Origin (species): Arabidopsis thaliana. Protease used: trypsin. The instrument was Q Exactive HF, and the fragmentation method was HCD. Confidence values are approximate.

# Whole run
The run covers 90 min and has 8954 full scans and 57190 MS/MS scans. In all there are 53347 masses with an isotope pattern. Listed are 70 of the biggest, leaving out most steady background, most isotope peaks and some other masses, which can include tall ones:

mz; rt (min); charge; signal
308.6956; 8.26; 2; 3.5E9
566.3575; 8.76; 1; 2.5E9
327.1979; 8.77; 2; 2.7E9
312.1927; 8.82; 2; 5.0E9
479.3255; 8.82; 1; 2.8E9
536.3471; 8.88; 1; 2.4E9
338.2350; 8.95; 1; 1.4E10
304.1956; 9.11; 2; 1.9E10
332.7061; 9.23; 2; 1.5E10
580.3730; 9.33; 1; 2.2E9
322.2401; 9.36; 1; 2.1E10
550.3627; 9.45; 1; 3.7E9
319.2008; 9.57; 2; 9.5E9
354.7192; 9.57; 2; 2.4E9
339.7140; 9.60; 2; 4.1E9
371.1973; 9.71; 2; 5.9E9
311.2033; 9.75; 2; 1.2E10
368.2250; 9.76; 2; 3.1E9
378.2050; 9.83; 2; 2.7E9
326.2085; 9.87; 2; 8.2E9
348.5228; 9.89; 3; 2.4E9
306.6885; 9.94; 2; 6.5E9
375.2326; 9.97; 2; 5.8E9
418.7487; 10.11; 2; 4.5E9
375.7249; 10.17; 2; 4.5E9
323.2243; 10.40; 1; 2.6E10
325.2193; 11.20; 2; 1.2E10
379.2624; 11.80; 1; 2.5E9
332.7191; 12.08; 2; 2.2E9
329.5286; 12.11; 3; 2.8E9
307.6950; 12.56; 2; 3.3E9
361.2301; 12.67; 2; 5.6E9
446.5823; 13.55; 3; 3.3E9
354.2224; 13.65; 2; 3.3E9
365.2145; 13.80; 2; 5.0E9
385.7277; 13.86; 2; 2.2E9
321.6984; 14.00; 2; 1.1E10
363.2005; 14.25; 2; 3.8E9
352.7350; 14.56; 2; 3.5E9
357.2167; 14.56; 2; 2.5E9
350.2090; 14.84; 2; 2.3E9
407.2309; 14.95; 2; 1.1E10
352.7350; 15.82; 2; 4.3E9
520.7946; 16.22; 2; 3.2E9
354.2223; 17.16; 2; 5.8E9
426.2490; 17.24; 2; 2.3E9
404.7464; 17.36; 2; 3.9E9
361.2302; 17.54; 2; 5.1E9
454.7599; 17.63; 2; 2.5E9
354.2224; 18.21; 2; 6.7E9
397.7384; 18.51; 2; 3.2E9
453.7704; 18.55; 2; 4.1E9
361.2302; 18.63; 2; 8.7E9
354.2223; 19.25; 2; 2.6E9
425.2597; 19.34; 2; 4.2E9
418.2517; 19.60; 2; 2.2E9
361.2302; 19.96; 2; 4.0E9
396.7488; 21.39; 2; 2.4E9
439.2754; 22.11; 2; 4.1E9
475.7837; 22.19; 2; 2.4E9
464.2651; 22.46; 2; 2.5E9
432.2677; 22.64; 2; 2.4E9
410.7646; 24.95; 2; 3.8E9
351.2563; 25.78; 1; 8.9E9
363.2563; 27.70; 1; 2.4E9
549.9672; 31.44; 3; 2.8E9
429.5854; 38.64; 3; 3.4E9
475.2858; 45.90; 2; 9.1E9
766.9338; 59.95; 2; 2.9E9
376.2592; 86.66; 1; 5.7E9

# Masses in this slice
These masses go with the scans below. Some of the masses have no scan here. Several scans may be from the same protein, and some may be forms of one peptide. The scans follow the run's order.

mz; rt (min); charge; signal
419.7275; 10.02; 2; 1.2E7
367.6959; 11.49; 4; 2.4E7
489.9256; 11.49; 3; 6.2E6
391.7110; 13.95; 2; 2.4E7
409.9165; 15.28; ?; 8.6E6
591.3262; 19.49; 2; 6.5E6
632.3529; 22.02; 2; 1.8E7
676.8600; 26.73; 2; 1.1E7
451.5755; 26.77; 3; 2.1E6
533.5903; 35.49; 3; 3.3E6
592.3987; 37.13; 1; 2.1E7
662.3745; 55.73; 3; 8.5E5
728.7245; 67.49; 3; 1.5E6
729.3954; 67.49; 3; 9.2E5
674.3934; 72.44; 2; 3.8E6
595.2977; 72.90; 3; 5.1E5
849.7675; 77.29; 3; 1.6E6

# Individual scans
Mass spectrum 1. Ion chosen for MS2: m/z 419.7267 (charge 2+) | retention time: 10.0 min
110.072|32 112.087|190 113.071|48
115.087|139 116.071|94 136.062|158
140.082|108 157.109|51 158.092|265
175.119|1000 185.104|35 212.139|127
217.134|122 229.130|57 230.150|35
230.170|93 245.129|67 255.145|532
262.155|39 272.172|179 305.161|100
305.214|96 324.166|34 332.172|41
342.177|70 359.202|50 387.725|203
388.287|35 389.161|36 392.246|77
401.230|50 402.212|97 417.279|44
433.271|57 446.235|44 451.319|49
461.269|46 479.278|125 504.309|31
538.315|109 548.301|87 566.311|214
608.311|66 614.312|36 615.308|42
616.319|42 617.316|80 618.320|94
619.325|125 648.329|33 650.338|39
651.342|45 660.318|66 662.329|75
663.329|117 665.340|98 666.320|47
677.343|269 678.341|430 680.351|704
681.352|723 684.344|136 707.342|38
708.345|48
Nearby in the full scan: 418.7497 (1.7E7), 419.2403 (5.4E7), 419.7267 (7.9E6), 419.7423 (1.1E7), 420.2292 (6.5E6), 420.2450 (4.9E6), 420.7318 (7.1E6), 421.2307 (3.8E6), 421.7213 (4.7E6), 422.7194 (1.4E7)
Call: no confident match

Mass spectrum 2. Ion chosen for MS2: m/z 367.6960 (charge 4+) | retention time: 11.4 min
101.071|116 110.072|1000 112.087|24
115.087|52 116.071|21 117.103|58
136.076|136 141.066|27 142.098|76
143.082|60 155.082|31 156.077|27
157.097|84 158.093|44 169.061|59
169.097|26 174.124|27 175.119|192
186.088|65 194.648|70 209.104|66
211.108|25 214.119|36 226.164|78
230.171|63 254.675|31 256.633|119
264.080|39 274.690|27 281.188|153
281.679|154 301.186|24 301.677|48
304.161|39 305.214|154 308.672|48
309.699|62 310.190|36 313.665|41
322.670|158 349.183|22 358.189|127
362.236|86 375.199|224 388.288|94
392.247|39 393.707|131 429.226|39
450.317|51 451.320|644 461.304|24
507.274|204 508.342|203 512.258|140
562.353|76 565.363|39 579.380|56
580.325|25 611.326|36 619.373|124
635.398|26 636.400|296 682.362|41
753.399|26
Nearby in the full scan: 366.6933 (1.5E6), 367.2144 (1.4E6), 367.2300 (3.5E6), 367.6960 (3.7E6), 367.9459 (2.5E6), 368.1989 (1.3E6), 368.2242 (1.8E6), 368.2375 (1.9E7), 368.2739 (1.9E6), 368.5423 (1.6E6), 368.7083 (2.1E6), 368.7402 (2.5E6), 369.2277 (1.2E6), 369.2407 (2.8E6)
Call: [+304.2071]-SDHAAAVHAER [confident]
From: Acyl-CoA-binding domain-containing protein 4 (ACBP4, Q9MA55) (or a close relative)
Peak identities: 110.072 [imm(H)] | 375.199 [y3] | 507.274 [b2] | 175.119 [y1] | 322.670 [b3^2] | 305.214 [cleaved tag] | 512.258 [y4] | 393.707 [b5^2] | 358.189 [b4^2] | 256.633 [y4^2] | 209.104 [int. HA] | 143.082 [int. AA] | 115.087 [int. AA-CO] | 158.093 [y1-NH3] | 313.665 [b3-H2O^2] | 682.362 [y6] | 429.226 [b6^2] | 392.247 [b1] | 304.161 [y2] | 611.326 [y5] | 214.119 [int. AAA] | 753.399 [y7] | 112.087 [imm(R-NH3)] | 349.183 [b4-H2O^2]

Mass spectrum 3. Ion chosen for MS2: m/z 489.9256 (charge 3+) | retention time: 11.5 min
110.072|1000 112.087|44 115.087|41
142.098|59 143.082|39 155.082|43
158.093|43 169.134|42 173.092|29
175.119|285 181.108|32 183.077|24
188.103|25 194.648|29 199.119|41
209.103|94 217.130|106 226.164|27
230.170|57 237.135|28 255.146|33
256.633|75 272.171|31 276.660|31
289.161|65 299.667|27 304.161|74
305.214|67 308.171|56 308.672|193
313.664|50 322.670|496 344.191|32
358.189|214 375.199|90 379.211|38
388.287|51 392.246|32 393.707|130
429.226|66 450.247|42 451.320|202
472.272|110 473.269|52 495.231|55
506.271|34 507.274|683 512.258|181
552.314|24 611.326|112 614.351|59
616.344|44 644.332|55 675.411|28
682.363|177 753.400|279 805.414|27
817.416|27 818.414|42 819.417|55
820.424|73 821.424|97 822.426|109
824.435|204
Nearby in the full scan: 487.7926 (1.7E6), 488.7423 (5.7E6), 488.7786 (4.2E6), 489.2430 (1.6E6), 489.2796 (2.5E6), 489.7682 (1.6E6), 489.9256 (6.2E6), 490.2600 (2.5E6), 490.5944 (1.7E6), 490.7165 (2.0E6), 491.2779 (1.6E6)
Same neutral mass as scan 2, at another charge and at about the same time. Shared peaks include that scan's y1, y2, y3, y4, y4^2, y5, y6 and y7.
Call: [+304.2071]-SDHAAAVHAER [confident]
From: Acyl-CoA-binding domain-containing protein 4 (ACBP4, Q9MA55) (or a close relative)
Peak identities: 110.072 [imm(H)] | 507.274 [b2] | 322.670 [b3^2] | 175.119 [y1] | 753.400 [y7] | 358.189 [b4^2] | 824.435 [y8] | 512.258 [y4] | 682.363 [y6] | 393.707 [b5^2] | 611.326 [y5] | 209.103 [int. HA] | 375.199 [y3] | 256.633 [y4^2] | 304.161 [y2] | 305.214 [cleaved tag] | 429.226 [b6^2] | 308.171 [int. AVH] | 495.231 [y4-NH3] | 644.332 [b3] | 313.664 [b3-H2O^2] | 112.087 [imm(R-NH3)] | 616.344 [a3] | 158.093 [y1-NH3] | 115.087 [int. AA-CO] | 143.082 [int. AA] | 379.211 [int. AAVH] | 392.246 [b1] | 181.108 [int. HA-CO] | 237.135 [int. VH] | 188.103 [y3^2]

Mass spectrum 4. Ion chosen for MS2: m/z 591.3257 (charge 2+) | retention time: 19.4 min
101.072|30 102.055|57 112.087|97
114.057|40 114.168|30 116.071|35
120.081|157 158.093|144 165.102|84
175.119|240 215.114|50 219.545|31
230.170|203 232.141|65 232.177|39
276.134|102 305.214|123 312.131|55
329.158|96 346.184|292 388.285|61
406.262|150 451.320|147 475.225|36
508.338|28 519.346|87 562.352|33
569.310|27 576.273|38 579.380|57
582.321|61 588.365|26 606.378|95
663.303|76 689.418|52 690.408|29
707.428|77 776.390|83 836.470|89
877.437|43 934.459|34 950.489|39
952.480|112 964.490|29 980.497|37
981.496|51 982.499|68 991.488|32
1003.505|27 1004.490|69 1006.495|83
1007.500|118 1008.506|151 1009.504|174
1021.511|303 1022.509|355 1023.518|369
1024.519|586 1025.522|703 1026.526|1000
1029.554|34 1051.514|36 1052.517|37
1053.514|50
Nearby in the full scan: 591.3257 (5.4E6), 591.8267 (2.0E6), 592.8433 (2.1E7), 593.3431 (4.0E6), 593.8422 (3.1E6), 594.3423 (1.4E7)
Call: [+304.2071]-TISTENGR [confident]
From: Acyl-CoA-binding domain-containing protein 4 (ACBP4, Q9MA55)
Peak identities: 346.184 [y3] | 175.119 [y1] | 406.262 [b1] | 158.093 [y1-NH3] | 305.214 [cleaved tag] | 112.087 [imm(R-NH3)] | 329.158 [y3-NH3] | 606.378 [b3] | 836.470 [b5] | 519.346 [b2] | 776.390 [y7] | 707.428 [b4] | 663.303 [y6] | 232.141 [y2] | 582.321 [parent-H2O^2] | 102.055 [imm(E)] | 689.418 [b4-H2O] | 215.114 [y2-NH3] | 576.273 [y5] | 475.225 [y4] | 588.365 [b3-H2O]

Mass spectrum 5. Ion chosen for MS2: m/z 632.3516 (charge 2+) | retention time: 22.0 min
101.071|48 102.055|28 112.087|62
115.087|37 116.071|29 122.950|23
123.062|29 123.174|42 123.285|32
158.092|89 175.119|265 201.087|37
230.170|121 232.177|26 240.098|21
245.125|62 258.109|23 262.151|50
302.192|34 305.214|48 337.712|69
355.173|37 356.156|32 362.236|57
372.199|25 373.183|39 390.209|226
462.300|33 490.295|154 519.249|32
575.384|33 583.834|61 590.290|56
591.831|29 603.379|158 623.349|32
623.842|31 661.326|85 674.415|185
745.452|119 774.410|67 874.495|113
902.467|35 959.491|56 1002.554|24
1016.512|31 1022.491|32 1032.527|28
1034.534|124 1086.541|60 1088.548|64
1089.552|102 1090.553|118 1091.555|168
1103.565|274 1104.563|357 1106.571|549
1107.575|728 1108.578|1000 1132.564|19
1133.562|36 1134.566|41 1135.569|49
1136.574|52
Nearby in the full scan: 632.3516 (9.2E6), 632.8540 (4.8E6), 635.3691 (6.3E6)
Call: [+304.2071]-GQLAAEQSR [confident]
From: Acyl-CoA-binding domain-containing protein 4 (ACBP4, Q9MA55)
Peak identities: 175.119 [y1] | 390.209 [y3] | 674.415 [b4] | 603.379 [b3] | 490.295 [b2] | 745.452 [b5] | 874.495 [b6] | 158.092 [y1-NH3] | 661.326 [y6] | 774.410 [y7] | 245.125 [y2-NH3] | 112.087 [imm(R-NH3)] | 362.236 [b1] | 590.290 [y5] | 262.151 [y2] | 101.071 [imm(Q)] | 305.214 [cleaved tag] | 373.183 [y3-NH3] | 902.467 [y8] | 575.384 [a3] | 462.300 [a2] | 623.349 [parent-H2O^2] | 519.249 [y4] | 623.842 [parent-NH3^2] | 102.055 [imm(E)] | 372.199 [y3-H2O] | 1002.554 [b7]

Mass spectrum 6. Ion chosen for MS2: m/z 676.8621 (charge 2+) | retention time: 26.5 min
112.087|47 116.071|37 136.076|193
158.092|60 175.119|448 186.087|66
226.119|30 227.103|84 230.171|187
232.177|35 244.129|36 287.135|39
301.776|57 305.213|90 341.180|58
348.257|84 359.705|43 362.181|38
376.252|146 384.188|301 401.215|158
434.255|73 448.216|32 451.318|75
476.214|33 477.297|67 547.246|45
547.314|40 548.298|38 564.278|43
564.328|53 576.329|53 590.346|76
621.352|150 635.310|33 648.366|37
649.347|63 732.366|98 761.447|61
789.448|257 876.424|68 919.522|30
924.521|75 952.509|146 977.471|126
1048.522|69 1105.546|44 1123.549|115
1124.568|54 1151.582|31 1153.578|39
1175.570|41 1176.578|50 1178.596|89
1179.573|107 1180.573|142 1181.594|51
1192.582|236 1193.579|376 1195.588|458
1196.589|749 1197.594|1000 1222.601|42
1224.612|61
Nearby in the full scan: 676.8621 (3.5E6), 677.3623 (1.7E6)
Call: [+304.2071]-ATSGPAYPER [confident]
From: Acyl-CoA-binding domain-containing protein 4 (ACBP4, Q9MA55)
Peak identities: 175.119 [y1] | 384.188 [y3-NH3] | 789.448 [b6] | 136.076 [imm(Y)] | 401.215 [y3] | 621.352 [b4] | 376.252 [b1] | 952.509 [b7] | 977.471 [y9] | 732.366 [y6] | 305.213 [cleaved tag] | 1178.596 [b9] | 348.257 [a1] | 876.424 [y8] | 477.297 [b2] | 761.447 [a6] | 158.092 [y1-NH3] | 564.328 [b3] | 112.087 [imm(R-NH3)] | 547.246 [y4-NH3] | 564.278 [y4] | 287.135 [y2-NH3] | 635.310 [y5] | 226.119 [int. GPA]

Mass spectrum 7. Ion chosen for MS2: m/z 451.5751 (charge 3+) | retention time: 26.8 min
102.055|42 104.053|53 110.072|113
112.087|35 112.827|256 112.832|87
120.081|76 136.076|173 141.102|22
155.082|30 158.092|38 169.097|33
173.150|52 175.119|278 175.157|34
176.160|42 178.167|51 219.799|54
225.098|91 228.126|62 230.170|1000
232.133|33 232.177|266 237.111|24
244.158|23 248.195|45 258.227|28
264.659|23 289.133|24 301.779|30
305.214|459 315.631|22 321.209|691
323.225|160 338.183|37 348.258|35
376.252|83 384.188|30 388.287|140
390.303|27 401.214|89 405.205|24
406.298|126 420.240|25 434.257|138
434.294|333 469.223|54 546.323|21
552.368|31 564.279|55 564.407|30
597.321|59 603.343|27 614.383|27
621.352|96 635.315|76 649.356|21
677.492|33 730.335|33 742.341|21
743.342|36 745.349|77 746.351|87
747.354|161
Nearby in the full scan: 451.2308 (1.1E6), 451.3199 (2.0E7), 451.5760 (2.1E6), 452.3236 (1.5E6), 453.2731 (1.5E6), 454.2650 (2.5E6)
The same neutral mass as scan 6, at another charge and at about the same time. The peaks in common include that scan's b1, b4, y1, y3, y4 and y5.
Call: [+304.2071]-ATSGPAYPER [confident]
From: Acyl-CoA-binding domain-containing protein 4 (ACBP4, Q9MA55)
Peak identities: 305.214 [cleaved tag] | 175.119 [y1] | 136.076 [imm(Y)] | 621.352 [b4] | 401.214 [y3] | 376.252 [b1] | 635.315 [y5] | 564.279 [y4] | 102.055 [imm(E)] | 158.092 [y1-NH3] | 112.087 [imm(R-NH3)] | 348.258 [a1] | 384.188 [y3-NH3] | 603.343 [b4-H2O] | 546.323 [b3-H2O]

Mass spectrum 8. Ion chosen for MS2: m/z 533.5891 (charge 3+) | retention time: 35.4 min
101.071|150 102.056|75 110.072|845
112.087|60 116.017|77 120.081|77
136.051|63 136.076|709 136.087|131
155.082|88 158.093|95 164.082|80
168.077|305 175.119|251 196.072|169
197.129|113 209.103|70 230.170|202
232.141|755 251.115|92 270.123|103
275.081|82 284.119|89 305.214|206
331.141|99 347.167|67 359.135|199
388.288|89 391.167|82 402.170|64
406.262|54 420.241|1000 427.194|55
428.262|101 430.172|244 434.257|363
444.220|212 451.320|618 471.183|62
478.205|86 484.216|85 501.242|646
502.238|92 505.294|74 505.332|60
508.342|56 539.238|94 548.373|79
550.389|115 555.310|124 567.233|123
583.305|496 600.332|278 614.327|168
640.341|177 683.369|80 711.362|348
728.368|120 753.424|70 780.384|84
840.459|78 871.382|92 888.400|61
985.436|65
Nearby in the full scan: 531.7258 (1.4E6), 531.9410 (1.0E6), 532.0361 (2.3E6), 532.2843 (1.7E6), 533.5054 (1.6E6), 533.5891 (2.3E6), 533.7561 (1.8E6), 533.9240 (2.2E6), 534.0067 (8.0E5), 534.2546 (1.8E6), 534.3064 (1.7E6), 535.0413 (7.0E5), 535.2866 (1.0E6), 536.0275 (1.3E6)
Call: [+304.2071]-DYQC[+57.0215]NLGPDGR [confident]
From: Protein transport protein SEC24 B (SEC24B, Q9M291)
Peak identities: 420.241 [b1] | 232.141 [y2] | 136.076 [imm(Y)] | 501.242 [y5] | 583.305 [b2] | 711.362 [b3] | 175.119 [y1] | 444.220 [y4] | 305.214 [cleaved tag] | 614.327 [y6] | 101.071 [imm(Q)] | 555.310 [a2] | 728.368 [y7] | 158.093 [y1-NH3] | 155.082 [int. GP] | 484.216 [y5-NH3] | 275.081 [int. C[+57.0215]N] | 683.369 [a3] | 347.167 [y3] | 985.436 [b5] | 888.400 [y8] | 112.087 [imm(R-NH3)] | 427.194 [y4-NH3]

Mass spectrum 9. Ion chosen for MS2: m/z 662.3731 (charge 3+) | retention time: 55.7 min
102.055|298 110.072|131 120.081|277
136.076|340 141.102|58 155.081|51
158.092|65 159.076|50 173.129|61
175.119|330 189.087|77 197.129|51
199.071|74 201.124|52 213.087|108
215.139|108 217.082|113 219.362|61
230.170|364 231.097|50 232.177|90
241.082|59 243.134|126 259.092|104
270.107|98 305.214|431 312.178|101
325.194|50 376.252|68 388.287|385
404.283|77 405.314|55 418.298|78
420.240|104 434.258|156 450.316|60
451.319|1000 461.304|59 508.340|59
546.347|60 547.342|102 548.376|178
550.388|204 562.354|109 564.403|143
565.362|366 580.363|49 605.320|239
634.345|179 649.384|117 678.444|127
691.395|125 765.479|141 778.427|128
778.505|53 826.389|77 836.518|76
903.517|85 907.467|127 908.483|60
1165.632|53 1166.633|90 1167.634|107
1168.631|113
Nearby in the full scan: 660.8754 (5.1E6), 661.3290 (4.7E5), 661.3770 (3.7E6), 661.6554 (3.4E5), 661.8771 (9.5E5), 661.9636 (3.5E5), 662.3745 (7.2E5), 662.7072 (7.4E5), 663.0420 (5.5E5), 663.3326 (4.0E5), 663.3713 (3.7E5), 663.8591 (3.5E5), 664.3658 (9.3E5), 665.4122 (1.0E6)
Call: SEK[+304.2071]EELEASLNK[+304.2071] [confident]
From: Acyl-CoA-binding domain-containing protein 4 (ACBP4, Q9MA55)
Peak identities: 451.319 [y1] | 305.214 [cleaved tag] | 565.362 [y2] | 102.055 [imm(E)] | 765.479 [y4] | 778.427 [b4] | 907.467 [b5] | 678.444 [y3] | 691.395 [int. EK[+304.2071]E] | 649.384 [b3] | 217.082 [b2] | 189.087 [a2] | 836.518 [y5] | 199.071 [b2-H2O] | 325.194 [b3^2]

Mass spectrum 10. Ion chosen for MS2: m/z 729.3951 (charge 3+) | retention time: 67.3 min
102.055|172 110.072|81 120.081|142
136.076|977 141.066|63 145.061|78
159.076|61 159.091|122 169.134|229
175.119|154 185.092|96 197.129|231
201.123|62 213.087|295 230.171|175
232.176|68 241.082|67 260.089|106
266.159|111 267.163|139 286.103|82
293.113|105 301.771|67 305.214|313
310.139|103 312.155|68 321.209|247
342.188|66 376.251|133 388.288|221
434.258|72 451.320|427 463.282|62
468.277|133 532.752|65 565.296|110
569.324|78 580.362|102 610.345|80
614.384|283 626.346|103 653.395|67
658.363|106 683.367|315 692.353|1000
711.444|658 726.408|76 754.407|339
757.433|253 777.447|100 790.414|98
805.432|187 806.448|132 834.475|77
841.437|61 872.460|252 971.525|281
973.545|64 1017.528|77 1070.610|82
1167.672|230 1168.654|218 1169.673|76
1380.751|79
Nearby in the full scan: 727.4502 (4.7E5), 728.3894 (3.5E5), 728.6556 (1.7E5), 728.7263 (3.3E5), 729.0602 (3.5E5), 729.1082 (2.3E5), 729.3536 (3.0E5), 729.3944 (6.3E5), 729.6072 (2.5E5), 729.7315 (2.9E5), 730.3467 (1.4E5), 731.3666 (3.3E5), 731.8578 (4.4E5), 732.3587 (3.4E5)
Call: [+304.2071]-ASNDIPDPVVDVQINQR isolated at M+2 [confident]
From: a variant or close relative of Acyl-CoA-binding domain-containing protein 4 (ACBP4, Q9MA55)
Peak identities: 692.353 [b4] | 305.214 [cleaved tag] | 971.525 [y8] | 757.433 [y6] | 872.460 [y7] | 805.432 [b5] | 175.119 [y1] | 376.251 [b1] | 658.363 [y5] | 310.139 [int. PDP] | 777.447 [a5] | 1017.528 [b7] | 312.155 [int. DPV] | 463.282 [b2]

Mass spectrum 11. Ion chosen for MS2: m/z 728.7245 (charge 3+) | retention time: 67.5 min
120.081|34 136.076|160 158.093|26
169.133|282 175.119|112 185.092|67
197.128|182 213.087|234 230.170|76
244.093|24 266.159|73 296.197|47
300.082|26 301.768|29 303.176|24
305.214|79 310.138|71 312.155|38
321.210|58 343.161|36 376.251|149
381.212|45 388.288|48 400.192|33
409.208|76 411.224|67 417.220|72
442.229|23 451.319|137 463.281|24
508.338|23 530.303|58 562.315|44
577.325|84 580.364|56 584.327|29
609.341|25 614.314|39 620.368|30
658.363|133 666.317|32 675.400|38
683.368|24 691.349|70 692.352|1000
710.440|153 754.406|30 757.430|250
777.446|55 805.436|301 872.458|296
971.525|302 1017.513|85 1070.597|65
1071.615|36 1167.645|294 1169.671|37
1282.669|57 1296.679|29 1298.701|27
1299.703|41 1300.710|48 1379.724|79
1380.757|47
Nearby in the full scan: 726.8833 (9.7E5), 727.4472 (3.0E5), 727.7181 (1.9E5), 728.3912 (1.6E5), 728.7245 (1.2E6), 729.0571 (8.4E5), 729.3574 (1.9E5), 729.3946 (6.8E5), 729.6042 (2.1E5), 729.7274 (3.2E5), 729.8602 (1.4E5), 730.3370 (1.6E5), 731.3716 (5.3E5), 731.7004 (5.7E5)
Call: [+304.2071]-ASNDIPDPVVDVQINQR [confident]
From: a variant or close relative of Acyl-CoA-binding domain-containing protein 4 (ACBP4, Q9MA55)
Peak identities: 692.352 [b4] | 971.525 [y8] | 805.436 [b5] | 872.458 [y7] | 1167.645 [y10] | 169.133 [int. PV-CO] | 757.430 [y6] | 213.087 [int. PD] | 197.128 [int. PV] | 376.251 [b1] | 658.363 [y5] | 175.119 [y1] | 1017.513 [b7] | 577.325 [b3] | 305.214 [cleaved tag] | 1379.724 [y12] | 409.208 [int. PDPV] | 417.220 [y3] | 310.138 [int. PDP] | 411.224 [int. DPVV] | 185.092 [int. PD-CO] | 1070.597 [y9] | 530.303 [y4] | 1282.669 [y11] | 777.446 [a5] | 296.197 [int. PVV] | 312.155 [int. DPV] | 343.161 [int. NDI] | 400.192 [y3-NH3] | 584.327 [y10^2] | 158.093 [y1-NH3] | 303.176 [y2] | 463.281 [b2] | 442.229 [int. VDVQ]

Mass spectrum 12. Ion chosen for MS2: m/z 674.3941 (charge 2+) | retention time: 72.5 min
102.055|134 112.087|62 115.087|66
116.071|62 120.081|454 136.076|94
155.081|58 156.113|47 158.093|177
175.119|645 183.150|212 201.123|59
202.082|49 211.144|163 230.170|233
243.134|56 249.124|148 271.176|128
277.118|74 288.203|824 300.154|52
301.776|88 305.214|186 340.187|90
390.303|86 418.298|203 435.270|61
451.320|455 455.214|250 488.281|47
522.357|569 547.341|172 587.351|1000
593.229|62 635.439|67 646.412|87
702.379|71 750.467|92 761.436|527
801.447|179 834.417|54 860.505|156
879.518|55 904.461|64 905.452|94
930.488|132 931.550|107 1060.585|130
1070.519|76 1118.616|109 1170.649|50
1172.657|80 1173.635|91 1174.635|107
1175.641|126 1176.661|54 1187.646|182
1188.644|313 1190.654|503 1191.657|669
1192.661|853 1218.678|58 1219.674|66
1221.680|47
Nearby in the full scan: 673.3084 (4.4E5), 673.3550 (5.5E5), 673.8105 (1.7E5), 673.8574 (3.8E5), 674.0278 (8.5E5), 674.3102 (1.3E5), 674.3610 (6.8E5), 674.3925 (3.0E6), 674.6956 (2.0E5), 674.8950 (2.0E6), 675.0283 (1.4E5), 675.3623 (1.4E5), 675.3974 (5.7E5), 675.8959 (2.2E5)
Call: [+304.2071]-LEVDVAELR [confident]
From: Acyl-CoA-binding domain-containing protein 4 (ACBP4, Q9MA55)
Peak identities: 587.351 [y5] | 288.203 [y2] | 175.119 [y1] | 761.436 [b4] | 418.298 [b1] | 305.214 [cleaved tag] | 801.447 [y7] | 158.093 [y1-NH3] | 547.341 [b2] | 860.505 [b5] | 102.055 [imm(E)] | 930.488 [y8] | 1060.585 [b7] | 271.176 [y2-NH3] | 931.550 [b6] | 646.412 [b3] | 390.303 [a1] | 702.379 [y6] | 112.087 [imm(R-NH3)] | 300.154 [int. VAE] | 488.281 [y4]

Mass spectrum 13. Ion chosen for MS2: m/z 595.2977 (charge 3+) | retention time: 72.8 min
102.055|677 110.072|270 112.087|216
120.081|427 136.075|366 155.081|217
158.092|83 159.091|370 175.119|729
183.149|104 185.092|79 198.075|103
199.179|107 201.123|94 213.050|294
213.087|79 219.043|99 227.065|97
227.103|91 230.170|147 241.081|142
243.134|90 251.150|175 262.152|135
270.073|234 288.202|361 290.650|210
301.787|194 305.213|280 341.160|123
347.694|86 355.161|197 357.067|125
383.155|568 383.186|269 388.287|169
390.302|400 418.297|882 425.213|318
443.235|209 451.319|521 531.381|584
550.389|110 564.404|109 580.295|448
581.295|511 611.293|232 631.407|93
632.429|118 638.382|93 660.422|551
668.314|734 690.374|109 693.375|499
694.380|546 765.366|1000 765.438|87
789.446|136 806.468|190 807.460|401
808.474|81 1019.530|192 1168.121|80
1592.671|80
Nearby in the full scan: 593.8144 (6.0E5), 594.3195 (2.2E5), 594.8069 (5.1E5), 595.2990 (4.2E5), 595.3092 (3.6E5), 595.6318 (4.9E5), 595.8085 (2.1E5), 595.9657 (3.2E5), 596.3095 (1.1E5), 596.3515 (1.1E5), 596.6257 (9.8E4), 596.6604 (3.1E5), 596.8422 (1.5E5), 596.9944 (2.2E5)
Call: [+304.2071]-ILEEDDPGWYSR [confident]
From: Acyl-CoA-binding domain-containing protein 4 (ACBP4, Q9MA55)
Peak identities: 765.366 [y6] | 418.297 [b1] | 668.314 [y5] | 175.119 [y1] | 102.055 [imm(E)] | 531.381 [b2] | 660.422 [b3] | 390.302 [a1] | 159.091 [imm(W)] | 136.075 [imm(Y)] | 425.213 [y3] | 305.213 [cleaved tag] | 383.186 [y6^2] | 611.293 [y4] | 155.081 [int. PG] | 112.087 [imm(R-NH3)] | 262.152 [y2] | 341.160 [int. PGW] | 632.429 [a3] | 243.134 [int. LE] | 158.092 [y1-NH3] | 185.092 [int. DP-CO] | 213.087 [int. DP]

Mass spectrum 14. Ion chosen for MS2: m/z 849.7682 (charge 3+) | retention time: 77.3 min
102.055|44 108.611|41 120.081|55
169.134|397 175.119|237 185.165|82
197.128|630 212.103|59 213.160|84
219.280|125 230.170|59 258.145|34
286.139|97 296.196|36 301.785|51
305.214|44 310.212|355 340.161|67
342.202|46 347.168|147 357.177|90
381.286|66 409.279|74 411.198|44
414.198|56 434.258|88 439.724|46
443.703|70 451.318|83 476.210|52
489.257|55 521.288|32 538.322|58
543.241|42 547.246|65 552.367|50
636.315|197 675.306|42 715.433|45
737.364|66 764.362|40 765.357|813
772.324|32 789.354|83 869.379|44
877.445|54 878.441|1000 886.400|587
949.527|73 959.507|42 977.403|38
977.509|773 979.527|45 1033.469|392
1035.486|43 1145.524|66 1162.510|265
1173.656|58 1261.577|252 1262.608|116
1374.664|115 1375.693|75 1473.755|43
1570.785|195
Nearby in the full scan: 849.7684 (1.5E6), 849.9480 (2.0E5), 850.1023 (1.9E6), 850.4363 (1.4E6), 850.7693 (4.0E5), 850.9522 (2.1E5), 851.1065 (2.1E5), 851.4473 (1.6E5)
Call: [+304.2071]-ESDELVPVLVEFPNQAEGDR [confident]
From: Regulator of chromosome condensation (RCC1) family protein (At5g11580, A0A654G0U8)
Peak identities: 878.441 [b5] | 765.357 [b4] | 977.509 [b6] | 197.128 [int. VP] | 886.400 [y8] | 169.134 [int. VP-CO] | 1033.469 [y9] | 310.212 [int. LVP] | 1162.510 [y10] | 1261.577 [y11] | 175.119 [y1] | 636.315 [b3] | 1570.785 [y14] | 347.168 [y3] | 1374.664 [y12] | 434.258 [b1] | 213.160 [int. LV] | 789.354 [y7] | 185.165 [int. LV-CO] | 409.279 [int. LVPV] | 443.703 [y8^2] | 340.161 [int. PNQ] | 737.364 [y13^2] | 547.246 [y5] | 212.103 [int. PN] | 538.322 [int. PVLVE] | 120.081 [imm(F)] | 476.210 [y4] | 342.202 [int. ELV] | 102.055 [imm(E)] | 305.214 [cleaved tag] | 411.198 [int. PNQA] | 869.379 [y8-NH3] | 959.507 [b6-H2O] | 675.306 [y6] | 296.196 [int. VPV] | 521.288 [b2] | 772.324 [y7-NH3]

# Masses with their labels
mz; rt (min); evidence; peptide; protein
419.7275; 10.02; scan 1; unknown; -
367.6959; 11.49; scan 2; [+304.2071]-SDHAAAVHAER; ACBP4 (or a close relative)
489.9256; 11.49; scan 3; [+304.2071]-SDHAAAVHAER; ACBP4 (or a close relative)
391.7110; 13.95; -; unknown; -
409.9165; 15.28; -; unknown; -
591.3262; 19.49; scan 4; [+304.2071]-TISTENGR; ACBP4
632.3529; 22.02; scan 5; [+304.2071]-GQLAAEQSR; ACBP4
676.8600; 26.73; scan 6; [+304.2071]-ATSGPAYPER; ACBP4
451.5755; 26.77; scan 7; [+304.2071]-ATSGPAYPER; ACBP4
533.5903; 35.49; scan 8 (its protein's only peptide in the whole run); [+304.2071]-DYQC[+57.0215]NLGPDGR; SEC24B (rests on one peptide)
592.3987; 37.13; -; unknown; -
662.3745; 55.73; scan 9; SEK[+304.2071]EELEASLNK[+304.2071]; ACBP4
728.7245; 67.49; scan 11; [+304.2071]-ASNDIPDPVVDVQINQR; a variant or close relative of ACBP4
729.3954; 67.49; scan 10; [+304.2071]-ASNDIPDPVVDVQINQR isolated at M+2; a variant or close relative of ACBP4
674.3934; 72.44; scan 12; [+304.2071]-LEVDVAELR; ACBP4
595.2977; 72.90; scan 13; [+304.2071]-ILEEDDPGWYSR; ACBP4
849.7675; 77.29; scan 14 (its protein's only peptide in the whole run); [+304.2071]-ESDELVPVLVEFPNQAEGDR; Regulator of chromosome condensation (RCC1) family protein (A0A654G0U8) (rests on one peptide)

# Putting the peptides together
- Scans 2, 3, 4, 5, 6, 7, 9, 10, 11, 12 and 13: 8 peptides of Acyl-CoA-binding domain-containing protein 4 (ACBP4, Q9MA55) or of its close relatives.